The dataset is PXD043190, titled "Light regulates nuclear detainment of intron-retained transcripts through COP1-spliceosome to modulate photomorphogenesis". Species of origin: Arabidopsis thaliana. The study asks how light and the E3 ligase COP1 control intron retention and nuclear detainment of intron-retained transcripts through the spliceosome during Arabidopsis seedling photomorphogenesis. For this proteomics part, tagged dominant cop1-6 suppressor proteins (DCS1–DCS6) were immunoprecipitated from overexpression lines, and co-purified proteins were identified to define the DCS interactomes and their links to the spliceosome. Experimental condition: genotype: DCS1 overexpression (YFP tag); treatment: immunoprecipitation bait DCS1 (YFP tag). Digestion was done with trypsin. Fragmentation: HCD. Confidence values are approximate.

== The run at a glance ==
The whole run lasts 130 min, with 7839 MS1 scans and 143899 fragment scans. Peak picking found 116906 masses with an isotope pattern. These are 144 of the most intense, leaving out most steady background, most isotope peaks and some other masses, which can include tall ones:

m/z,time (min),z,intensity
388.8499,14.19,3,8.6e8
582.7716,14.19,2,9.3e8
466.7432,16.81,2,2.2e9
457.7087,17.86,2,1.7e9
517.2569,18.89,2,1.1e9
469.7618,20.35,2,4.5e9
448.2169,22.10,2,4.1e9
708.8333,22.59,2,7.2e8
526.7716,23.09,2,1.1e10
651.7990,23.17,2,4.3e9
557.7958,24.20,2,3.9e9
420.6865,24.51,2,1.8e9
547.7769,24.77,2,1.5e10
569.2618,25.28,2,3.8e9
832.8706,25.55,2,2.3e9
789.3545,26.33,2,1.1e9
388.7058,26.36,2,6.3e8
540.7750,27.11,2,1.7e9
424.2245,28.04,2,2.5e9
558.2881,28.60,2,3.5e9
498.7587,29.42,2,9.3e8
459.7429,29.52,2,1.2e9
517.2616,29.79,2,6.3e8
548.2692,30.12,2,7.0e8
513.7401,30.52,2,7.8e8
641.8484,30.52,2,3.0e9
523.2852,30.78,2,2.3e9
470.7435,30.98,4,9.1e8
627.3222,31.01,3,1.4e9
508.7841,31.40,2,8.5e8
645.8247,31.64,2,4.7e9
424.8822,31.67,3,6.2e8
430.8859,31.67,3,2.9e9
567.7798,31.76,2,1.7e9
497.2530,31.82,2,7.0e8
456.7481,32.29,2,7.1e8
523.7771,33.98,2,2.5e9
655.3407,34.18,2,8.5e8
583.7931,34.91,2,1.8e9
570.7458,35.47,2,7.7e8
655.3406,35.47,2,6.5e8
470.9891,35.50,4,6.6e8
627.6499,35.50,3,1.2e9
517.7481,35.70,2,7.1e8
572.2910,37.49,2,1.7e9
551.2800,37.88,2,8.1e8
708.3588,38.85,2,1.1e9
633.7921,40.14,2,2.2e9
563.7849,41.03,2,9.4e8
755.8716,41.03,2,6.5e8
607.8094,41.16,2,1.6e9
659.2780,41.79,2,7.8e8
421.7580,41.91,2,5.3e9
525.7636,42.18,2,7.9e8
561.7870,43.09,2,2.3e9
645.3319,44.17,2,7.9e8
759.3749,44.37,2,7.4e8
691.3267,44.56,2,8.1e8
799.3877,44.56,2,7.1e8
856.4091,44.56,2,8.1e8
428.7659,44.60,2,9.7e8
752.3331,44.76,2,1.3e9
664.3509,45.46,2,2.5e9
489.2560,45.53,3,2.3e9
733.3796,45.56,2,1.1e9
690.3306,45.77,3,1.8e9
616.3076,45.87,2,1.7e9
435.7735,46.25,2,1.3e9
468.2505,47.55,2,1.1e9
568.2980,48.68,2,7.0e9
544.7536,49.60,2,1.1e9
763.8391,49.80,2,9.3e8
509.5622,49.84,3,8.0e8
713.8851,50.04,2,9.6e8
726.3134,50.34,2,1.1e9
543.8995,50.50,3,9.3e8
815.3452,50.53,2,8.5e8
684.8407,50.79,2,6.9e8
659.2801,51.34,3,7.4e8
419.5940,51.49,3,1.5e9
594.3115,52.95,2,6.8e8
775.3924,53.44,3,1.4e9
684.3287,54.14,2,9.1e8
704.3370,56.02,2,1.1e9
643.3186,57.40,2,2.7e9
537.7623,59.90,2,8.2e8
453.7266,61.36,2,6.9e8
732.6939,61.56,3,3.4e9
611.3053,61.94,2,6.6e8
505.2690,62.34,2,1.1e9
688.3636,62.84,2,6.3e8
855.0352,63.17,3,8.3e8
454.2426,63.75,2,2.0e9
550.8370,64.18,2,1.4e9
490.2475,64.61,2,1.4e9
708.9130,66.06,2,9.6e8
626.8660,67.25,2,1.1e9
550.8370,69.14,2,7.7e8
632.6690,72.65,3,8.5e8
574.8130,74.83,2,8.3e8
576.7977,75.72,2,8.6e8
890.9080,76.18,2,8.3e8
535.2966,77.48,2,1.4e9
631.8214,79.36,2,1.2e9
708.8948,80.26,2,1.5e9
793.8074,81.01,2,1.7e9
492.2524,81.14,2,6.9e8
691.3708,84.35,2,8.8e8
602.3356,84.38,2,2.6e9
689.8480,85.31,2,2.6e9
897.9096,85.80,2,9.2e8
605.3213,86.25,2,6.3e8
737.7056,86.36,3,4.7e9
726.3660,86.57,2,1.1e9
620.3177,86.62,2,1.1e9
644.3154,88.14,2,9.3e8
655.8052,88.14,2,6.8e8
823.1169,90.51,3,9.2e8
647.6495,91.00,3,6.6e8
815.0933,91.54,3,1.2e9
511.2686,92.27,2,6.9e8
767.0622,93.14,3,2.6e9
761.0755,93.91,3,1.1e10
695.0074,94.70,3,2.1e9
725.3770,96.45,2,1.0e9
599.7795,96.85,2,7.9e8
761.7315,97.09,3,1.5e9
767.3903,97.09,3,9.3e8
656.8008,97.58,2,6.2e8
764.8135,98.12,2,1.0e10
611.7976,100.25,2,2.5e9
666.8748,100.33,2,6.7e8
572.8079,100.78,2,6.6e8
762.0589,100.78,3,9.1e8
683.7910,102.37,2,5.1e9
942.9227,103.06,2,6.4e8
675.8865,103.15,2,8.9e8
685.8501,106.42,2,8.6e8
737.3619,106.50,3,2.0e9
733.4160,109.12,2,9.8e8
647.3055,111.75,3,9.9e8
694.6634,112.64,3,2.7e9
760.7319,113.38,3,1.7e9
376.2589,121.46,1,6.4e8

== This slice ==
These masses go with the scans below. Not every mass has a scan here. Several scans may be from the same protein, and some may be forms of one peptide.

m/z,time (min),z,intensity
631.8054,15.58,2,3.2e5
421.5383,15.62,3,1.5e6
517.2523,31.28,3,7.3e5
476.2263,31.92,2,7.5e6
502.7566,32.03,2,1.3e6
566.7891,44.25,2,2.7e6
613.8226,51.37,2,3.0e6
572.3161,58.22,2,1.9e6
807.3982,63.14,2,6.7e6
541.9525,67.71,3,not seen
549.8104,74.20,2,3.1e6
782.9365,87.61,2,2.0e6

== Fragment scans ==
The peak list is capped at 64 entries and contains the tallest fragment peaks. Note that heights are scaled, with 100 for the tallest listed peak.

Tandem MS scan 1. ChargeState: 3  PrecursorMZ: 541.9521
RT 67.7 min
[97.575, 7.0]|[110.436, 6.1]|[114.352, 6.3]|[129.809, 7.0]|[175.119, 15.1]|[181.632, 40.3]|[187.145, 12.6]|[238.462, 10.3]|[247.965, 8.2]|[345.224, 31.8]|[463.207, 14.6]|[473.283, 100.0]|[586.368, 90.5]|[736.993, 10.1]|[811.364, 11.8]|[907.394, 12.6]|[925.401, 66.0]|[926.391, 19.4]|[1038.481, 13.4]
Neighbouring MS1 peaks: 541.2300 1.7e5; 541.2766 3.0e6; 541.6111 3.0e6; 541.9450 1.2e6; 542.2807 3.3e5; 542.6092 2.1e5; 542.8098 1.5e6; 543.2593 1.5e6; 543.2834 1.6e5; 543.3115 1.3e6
Annotated peaks: 175.119 y1 | 187.145 a2 | 345.224 y3 | 463.207 b9++ | 473.283 y4 | 586.368 y5 | 811.364 b8 | 907.394 b9-H2O | 925.401 b9 | 1038.481 b10
Call: TLGHDASENILQAVR
Confidence in the match: 0.90

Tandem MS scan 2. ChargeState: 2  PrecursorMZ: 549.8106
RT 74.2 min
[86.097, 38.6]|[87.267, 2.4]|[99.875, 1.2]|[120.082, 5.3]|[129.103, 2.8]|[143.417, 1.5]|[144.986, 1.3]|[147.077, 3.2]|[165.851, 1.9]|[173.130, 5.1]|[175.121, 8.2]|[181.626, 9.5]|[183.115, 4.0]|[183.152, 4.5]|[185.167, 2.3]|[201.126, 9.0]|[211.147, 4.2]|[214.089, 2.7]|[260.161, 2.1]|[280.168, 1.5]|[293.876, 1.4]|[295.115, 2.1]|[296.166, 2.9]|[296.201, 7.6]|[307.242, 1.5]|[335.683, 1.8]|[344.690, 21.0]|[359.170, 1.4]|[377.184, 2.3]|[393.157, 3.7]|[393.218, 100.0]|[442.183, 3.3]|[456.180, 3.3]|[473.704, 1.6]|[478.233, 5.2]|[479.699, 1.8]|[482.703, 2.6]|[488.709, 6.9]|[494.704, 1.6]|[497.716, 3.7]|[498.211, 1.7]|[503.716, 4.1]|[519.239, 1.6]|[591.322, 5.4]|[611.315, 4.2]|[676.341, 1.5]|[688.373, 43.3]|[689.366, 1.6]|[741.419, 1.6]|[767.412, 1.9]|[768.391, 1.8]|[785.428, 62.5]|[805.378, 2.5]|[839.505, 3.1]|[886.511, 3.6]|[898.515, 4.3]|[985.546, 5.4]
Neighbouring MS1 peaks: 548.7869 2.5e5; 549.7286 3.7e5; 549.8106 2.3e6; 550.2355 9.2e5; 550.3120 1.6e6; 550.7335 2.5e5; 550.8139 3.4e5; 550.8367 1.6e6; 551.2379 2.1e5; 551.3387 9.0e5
Annotated peaks: 86.097 imm(L/I) | 173.130 a2 | 175.121 y1 | 183.115 b2-H2O | 183.152 internal LP-CO | 201.126 b2 | 211.147 internal LP | 296.166 y5++ | 296.201 b3-H2O | 335.683 y6-H2O++ | 344.690 y6++ | 359.170 y3-H2O | 377.184 y3 | 393.218 y7++ | 478.233 y4 | 591.322 y5 | 611.315 internal PPLTSD | 688.373 y6 | 767.412 y7-H2O | 785.428 y7 | 898.515 y8 | 985.546 y9
Call: LSLPPLTSDR
Confidence in the match: 0.99

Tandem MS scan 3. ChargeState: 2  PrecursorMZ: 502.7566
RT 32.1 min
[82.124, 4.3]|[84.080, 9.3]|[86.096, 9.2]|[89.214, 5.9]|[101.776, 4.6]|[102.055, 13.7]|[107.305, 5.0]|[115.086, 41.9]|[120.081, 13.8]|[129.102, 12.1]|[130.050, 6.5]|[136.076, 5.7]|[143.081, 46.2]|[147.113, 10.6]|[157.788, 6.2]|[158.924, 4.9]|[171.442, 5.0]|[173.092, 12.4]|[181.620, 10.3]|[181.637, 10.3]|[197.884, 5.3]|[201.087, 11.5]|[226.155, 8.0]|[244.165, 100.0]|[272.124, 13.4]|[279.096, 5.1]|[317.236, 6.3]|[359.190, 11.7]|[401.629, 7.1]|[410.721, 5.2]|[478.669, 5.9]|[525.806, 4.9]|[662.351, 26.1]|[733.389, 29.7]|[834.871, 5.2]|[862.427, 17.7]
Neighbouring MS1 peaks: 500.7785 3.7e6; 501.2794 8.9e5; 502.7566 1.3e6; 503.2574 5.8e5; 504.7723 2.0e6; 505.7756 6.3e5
Annotated peaks: 84.080 imm(K-NH3) | 102.055 imm(E) | 115.086 a2 | 120.081 imm(F) | 129.102 y1-H2O | 143.081 b2 | 147.113 y1 | 173.092 internal AE-CO | 201.087 internal AE | 226.155 y2-H2O | 244.165 y2 | 272.124 b3 | 359.190 y3 | 662.351 y6 | 733.389 y7 | 862.427 y8
Call: AAEAGFVDPK
Confidence in the match: 0.99

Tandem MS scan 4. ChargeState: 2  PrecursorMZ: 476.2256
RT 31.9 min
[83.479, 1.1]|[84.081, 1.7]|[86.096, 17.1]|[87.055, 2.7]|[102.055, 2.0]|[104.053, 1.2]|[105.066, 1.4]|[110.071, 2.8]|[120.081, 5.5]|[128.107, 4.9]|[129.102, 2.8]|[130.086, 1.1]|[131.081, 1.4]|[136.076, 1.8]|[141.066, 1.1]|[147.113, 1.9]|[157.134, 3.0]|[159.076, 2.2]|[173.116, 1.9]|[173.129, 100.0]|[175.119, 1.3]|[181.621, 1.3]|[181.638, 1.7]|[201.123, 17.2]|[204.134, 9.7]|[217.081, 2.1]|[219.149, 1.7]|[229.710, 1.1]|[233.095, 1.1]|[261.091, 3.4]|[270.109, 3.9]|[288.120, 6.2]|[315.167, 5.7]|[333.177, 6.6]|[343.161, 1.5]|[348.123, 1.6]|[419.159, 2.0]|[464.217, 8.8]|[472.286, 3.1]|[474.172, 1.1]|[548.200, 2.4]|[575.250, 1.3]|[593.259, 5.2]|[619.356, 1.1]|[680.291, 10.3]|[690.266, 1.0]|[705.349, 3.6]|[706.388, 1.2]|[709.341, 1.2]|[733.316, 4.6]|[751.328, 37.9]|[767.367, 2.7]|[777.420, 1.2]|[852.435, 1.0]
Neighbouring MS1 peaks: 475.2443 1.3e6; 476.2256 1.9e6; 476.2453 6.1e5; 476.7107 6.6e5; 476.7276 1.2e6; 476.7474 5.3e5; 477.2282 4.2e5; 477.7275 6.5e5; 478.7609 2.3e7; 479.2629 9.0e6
Annotated peaks: 84.081 imm(K-NH3) | 86.096 imm(L/I) | 102.055 imm(E) | 104.053 imm(M) | 129.102 y1-H2O | 130.086 y1-NH3 | 131.081 internal AS-CO | 141.066 internal AS-H2O | 147.113 y1 | 159.076 internal AS | 173.129 a2 | 201.123 b2 | 204.134 y2 | 217.081 internal SE | 233.095 internal EM-CO | 261.091 internal EM | 270.109 internal ASE-H2O | 288.120 internal ASE | 315.167 y3-H2O | 333.177 y3 | 348.123 internal SEM | 419.159 internal ASEM | 464.217 y4 | 575.250 y5-H2O | 593.259 y5 | 680.291 y6 | 733.316 y7-H2O | 751.328 y7
Call: SIASEMEGK
Confidence in the match: 0.99

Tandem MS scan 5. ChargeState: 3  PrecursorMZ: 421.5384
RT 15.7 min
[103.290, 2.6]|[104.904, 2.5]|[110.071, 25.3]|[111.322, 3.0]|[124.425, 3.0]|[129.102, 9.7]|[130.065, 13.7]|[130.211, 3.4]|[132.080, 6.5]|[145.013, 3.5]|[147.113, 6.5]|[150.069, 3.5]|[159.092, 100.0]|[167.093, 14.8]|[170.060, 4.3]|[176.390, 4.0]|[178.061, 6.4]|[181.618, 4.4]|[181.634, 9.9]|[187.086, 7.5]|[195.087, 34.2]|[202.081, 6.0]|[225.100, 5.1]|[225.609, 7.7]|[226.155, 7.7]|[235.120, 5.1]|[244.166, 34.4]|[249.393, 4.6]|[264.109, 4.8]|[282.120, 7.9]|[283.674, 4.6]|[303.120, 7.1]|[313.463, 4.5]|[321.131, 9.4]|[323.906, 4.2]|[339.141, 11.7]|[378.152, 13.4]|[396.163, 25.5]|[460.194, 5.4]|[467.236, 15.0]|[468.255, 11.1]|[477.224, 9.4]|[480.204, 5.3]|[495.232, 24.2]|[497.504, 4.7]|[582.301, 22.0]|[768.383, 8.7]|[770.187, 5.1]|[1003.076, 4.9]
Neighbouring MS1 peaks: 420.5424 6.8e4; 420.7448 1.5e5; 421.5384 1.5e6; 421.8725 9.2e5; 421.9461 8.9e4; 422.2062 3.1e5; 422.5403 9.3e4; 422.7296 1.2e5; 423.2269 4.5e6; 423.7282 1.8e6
Annotated peaks: 110.071 imm(H) | 129.102 y1-H2O | 147.113 y1 | 159.092 imm(W) | 167.093 a2 | 195.087 b2 | 202.081 internal SN | 225.100 internal HS | 226.155 y2-H2O | 235.120 internal HP | 244.166 y2 | 264.109 b3-H2O | 282.120 b3 | 321.131 internal HSN-H2O | 339.141 internal HSN | 378.152 b4-H2O | 396.163 b4 | 467.236 a5 | 468.255 y4 | 477.224 b5-H2O | 495.232 b5 | 582.301 y5 | 768.383 y6
Call: GHSNVWNSHPK
Confidence in the match: 0.99

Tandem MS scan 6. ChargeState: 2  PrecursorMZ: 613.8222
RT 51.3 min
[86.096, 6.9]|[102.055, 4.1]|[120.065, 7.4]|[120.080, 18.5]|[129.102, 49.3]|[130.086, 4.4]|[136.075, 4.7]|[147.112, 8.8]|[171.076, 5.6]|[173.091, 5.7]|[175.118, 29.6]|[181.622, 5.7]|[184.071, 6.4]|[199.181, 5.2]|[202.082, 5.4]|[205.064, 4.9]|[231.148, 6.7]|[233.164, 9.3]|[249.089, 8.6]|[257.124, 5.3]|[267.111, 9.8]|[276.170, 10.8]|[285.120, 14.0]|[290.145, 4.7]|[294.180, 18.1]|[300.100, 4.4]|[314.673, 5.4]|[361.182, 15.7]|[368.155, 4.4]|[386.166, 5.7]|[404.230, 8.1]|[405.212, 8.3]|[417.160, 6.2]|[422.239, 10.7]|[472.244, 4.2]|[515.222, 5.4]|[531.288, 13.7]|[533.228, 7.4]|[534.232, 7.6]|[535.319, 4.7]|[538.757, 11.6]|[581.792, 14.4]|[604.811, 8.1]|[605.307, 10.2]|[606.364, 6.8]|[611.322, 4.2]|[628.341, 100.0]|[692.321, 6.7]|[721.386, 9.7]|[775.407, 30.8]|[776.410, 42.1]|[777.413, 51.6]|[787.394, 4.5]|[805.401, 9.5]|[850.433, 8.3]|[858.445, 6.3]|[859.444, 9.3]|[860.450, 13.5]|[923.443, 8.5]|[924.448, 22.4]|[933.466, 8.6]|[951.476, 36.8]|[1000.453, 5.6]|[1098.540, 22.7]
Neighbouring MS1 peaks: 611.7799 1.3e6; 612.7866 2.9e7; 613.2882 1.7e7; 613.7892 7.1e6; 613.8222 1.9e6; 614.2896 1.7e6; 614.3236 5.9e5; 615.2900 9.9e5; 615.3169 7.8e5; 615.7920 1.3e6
Annotated peaks: 86.096 imm(L/I) | 102.055 imm(E) | 120.080 imm(F) | 129.102 y1-H2O | 130.086 y1-NH3 | 147.112 y1 | 276.170 b2 | 294.180 y2 | 404.230 y3-H2O | 405.212 y3-NH3 | 417.160 internal TEDA | 422.239 y3 | 535.319 y4 | 604.811 prec-H2O++ | 605.307 prec-NH3++ | 606.364 y5 | 692.321 b6 | 721.386 y6 | 777.413 a7 | 787.394 b7-H2O | 805.401 b7 | 850.433 y7 | 933.466 b8 | 951.476 y8 | 1098.540 y9
Call: KFTEDAIQFK
Confidence in the match: 0.99

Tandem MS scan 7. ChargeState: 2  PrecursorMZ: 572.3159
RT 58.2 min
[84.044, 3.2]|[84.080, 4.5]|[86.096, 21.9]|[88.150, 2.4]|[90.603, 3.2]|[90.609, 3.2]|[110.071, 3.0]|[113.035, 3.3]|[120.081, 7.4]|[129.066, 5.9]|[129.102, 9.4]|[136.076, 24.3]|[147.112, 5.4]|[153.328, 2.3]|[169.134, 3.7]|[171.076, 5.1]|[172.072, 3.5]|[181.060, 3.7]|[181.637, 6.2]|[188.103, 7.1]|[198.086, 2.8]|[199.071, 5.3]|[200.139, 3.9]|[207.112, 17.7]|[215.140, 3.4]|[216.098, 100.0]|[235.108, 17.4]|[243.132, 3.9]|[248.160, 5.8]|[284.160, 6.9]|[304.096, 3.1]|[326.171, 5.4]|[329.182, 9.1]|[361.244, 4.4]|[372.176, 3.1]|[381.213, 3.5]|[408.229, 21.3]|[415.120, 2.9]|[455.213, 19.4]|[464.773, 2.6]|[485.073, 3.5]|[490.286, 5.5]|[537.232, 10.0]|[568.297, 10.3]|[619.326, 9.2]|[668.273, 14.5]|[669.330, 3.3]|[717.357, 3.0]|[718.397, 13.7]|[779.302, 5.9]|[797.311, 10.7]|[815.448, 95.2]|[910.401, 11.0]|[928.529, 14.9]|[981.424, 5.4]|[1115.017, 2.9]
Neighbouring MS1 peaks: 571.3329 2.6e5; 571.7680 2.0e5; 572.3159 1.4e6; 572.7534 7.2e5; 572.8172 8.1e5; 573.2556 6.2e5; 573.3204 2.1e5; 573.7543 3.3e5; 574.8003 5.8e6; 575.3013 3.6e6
Annotated peaks: 84.044 imm(E-H2O) | 84.080 imm(K-NH3) | 86.096 imm(L/I) | 129.102 y1-H2O | 147.112 y1 | 188.103 a2 | 198.086 b2-H2O | 199.071 b2-NH3 | 215.140 internal IT | 216.098 b2 | 243.132 internal EI | 248.160 y2 | 326.171 internal PVE | 329.182 b3 | 361.244 y3 | 372.176 internal EEI | 408.229 y7++ | 455.213 internal PVEE | 464.773 y8++ | 490.286 y4 | 568.297 internal PVEEI | 619.326 y5 | 718.397 y6 | 815.448 y7 | 928.529 y8
Call: TNLPVEEITK
Confidence in the match: 0.99

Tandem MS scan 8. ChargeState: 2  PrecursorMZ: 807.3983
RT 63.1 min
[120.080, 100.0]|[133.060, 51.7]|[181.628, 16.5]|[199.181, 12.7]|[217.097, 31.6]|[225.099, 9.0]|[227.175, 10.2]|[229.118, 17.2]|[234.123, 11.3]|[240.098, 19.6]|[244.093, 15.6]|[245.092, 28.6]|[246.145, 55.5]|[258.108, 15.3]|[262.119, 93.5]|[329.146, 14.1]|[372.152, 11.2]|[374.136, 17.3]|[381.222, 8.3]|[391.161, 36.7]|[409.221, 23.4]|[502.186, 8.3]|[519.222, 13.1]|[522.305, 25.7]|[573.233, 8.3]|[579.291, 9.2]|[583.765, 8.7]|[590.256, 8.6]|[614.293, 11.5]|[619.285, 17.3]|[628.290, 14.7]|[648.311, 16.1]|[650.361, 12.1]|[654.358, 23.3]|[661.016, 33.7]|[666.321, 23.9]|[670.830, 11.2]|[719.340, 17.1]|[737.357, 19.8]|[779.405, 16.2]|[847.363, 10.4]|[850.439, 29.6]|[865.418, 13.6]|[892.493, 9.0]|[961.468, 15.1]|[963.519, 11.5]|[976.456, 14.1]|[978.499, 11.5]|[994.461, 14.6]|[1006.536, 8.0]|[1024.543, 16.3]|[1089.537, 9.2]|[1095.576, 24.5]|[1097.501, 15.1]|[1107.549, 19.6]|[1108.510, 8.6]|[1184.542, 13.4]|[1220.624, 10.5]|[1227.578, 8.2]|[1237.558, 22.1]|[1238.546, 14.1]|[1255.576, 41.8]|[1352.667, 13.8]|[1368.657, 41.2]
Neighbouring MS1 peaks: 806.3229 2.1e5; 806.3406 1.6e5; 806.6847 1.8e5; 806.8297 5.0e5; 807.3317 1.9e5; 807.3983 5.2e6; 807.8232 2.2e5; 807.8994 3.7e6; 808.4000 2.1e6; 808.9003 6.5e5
Annotated peaks: no assignments
Call: no peptide assigned

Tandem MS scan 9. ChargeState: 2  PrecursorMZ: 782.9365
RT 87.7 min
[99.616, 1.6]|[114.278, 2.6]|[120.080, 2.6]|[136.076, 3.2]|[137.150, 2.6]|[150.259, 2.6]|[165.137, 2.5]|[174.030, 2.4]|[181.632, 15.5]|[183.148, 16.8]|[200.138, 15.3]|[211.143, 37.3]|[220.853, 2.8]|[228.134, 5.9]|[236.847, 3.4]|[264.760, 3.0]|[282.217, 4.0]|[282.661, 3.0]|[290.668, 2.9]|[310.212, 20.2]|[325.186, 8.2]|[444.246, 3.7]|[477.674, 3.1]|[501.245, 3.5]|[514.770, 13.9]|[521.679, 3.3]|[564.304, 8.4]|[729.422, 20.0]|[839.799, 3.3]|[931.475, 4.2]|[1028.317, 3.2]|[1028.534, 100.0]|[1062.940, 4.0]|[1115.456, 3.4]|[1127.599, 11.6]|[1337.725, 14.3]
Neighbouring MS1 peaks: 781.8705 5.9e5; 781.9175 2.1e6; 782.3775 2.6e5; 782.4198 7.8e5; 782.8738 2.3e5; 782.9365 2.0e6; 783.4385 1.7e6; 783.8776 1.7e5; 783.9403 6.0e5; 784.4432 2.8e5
Annotated peaks: 183.148 internal LP-CO | 200.138 a2 | 211.143 internal LP | 228.134 b2 | 310.212 internal PIV | 325.186 b3 | 514.770 y10++ | 564.304 y11++ | 729.422 y7 | 931.475 y9 | 1028.534 y10 | 1127.599 y11 | 1337.725 y13
Call: NLPIVPSDGPISTVR
Confidence in the match: 0.90

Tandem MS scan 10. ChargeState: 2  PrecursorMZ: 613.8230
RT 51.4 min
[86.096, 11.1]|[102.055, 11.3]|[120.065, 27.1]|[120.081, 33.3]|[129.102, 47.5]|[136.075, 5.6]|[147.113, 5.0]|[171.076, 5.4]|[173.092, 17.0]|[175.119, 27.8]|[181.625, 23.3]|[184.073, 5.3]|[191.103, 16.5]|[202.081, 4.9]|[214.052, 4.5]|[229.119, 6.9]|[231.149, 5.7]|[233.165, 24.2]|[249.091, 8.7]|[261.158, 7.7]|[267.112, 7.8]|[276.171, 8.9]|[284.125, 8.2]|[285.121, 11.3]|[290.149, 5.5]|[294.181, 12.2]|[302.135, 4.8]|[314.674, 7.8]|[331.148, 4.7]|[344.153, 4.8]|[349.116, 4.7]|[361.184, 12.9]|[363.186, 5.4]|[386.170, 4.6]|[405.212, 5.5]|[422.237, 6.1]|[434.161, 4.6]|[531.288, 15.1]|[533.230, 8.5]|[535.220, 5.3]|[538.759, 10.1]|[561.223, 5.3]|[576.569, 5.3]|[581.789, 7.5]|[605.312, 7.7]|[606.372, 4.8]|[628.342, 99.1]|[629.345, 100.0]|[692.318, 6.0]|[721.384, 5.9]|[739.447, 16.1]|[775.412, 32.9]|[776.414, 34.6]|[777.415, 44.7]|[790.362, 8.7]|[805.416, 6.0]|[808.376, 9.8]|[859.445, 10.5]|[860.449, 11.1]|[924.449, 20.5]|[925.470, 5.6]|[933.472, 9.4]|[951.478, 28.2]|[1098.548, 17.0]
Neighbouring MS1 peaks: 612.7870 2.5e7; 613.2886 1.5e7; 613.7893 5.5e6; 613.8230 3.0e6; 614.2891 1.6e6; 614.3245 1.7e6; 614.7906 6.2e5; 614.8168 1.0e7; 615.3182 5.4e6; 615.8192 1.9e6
Same precursor as scan 6 and at about the same time. Recurring here: scan 6's b8, y1, y2, y3, y5, y6, y8 and y9.
Annotated peaks: 86.096 imm(L/I) | 102.055 imm(E) | 120.081 imm(F) | 129.102 y1-H2O | 147.113 y1 | 276.171 b2 | 294.181 y2 | 405.212 y3-NH3 | 422.237 y3 | 605.312 prec-NH3++ | 606.372 y5 | 692.318 b6 | 721.384 y6 | 777.415 a7 | 805.416 b7 | 933.472 b8 | 951.478 y8 | 1098.548 y9
Call: KFTEDAIQFK
Confidence in the match: 0.99

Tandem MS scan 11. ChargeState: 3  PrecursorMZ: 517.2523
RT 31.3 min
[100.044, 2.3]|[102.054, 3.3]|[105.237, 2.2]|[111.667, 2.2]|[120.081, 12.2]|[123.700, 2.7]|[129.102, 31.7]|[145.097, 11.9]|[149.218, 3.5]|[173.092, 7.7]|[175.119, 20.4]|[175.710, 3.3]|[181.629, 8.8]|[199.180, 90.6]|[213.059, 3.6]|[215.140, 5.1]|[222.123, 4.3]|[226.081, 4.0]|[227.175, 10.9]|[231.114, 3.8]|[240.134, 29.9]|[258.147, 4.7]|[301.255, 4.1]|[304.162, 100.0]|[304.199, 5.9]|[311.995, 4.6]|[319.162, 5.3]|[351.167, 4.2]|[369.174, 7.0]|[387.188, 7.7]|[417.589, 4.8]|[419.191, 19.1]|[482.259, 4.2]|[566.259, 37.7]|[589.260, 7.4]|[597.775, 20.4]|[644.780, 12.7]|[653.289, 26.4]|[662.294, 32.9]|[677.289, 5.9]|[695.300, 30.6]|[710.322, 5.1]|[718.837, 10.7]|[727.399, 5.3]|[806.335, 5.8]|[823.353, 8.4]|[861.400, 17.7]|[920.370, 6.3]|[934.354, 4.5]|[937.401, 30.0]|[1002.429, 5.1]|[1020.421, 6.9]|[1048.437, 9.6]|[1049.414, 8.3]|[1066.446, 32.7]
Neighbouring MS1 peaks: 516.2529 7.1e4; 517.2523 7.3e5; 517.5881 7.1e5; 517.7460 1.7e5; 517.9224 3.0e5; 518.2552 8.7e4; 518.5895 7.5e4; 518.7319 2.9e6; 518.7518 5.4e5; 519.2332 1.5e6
Annotated peaks: 102.054 imm(E) | 120.081 imm(F) | 175.119 y1 | 199.180 a2 | 227.175 b2 | 240.134 internal EK-H2O | 258.147 internal EK | 304.162 y2 | 387.188 internal EKE | 419.191 y3 | 566.259 y4 | 589.260 y9-NH3++ | 597.775 y9++ | 653.289 y10-H2O++ | 662.294 y10++ | 677.289 y5-H2O | 695.300 y5 | 710.322 y11-NH3++ | 718.837 y11++ | 727.399 b6 | 806.335 y6-NH3 | 823.353 y6 | 920.370 y7-NH3 | 937.401 y7 | 1048.437 y8-H2O | 1049.414 y8-NH3 | 1066.446 y8
Call: LIEKENQEFDER
Confidence in the match: 0.99

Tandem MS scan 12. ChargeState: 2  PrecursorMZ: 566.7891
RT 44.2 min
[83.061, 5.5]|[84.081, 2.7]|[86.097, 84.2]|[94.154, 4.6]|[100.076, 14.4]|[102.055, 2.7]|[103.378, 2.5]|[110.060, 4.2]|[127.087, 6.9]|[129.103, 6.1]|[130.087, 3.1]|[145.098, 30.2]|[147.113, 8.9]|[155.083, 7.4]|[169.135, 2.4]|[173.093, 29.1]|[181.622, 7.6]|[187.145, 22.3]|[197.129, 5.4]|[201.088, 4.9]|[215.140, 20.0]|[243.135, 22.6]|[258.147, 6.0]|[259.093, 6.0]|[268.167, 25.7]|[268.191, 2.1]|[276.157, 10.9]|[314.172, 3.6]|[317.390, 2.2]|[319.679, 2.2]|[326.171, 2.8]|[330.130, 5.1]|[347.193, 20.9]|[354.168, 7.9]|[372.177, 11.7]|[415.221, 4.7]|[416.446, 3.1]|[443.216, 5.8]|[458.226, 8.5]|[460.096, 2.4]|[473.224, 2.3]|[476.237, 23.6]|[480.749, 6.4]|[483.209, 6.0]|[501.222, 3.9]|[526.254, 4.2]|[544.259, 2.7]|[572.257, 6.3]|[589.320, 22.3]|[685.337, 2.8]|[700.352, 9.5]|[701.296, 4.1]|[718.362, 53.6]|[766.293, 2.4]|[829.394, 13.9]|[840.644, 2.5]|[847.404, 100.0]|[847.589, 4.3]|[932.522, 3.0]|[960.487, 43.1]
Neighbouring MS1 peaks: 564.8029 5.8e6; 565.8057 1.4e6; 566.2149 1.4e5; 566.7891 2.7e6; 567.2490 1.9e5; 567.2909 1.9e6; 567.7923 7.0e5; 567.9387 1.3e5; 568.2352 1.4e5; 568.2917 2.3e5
Annotated peaks: 84.081 imm(K-NH3) | 86.097 imm(L/I) | 102.055 imm(E) | 129.103 y1-H2O | 130.087 y1-NH3 | 145.098 a2 | 147.113 y1 | 155.083 b2-H2O | 173.093 b2 | 187.145 internal TI-CO | 197.129 internal TI-H2O | 201.088 internal EA | 215.140 internal TI | 243.135 internal IE | 258.147 y2-H2O | 259.093 internal EE | 268.167 b3-H2O | 276.157 y2 | 314.172 internal IEA | 330.130 internal EAE | 347.193 y3 | 354.168 internal IEE-H2O | 372.177 internal IEE | 415.221 b4 | 443.216 internal EIEA | 458.226 y4-H2O | 473.224 internal TIEE | 476.237 y4 | 480.749 y8++ | 501.222 internal EEIE | 526.254 b5-H2O | 544.259 b5 | 589.320 y5 | 700.352 y6-H2O | 718.362 y6 | 829.394 y7-H2O | 847.404 y7 | 960.487 y8
Call: ATIEEIEAEK
Confidence in the match: 0.99

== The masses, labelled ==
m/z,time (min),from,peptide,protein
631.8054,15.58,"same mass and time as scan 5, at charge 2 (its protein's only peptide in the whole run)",GHSNVWNSHPK,RPS29A (rests on one peptide)
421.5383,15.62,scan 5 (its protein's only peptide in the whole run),GHSNVWNSHPK,RPS29A (rests on one peptide)
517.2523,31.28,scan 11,LIEKENQEFDER,CHR11 (or a close relative)
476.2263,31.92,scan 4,SIASEMEGK,CHR11 (or a close relative)
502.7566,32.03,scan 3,AAEAGFVDPK,APY2
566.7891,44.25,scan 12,ATIEEIEAEK,RRF
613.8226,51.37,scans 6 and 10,KFTEDAIQFK,CHR11 (or a close relative)
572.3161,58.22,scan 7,TNLPVEEITK,Pyrrolidone-carboxylate peptidase (A0A654EUU9)
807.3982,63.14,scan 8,unassigned,-
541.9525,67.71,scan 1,TLGHDASENILQAVR,APY2
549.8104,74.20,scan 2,LSLPPLTSDR,RRF
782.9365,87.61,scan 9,NLPIVPSDGPISTVR,Pyrrolidone-carboxylate peptidase (A0A654EUU9)

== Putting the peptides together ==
- Scans 1 and 3: 2 peptides of Apyrase 2 (APY2, Q9SPM5). These scans cover residues 157-171 and 370-379 of its 472 residues.
- Scans 2 and 12: 2 peptides of Ribosome-recycling factor, chloroplastic (RRF, Q9M1X0). These scans cover residues 83-92 and 190-199 of its 275 residues.
- Scans 4, 6, 10 and 11: 3 peptides of ISWI chromatin-remodeling complex ATPase CHR11 (CHR11, Q8RWY3). These scans cover residues 699-708, 867-875 and 1004-1015 of its 1056 residues. Each could also come from a close relative.
- Scans 7 and 9: 2 peptides of Pyrrolidone-carboxylate peptidase (AN1_LOCUS4820, A0A654EUU9). These scans cover residues 124-138 and 140-149 of its 219 residues.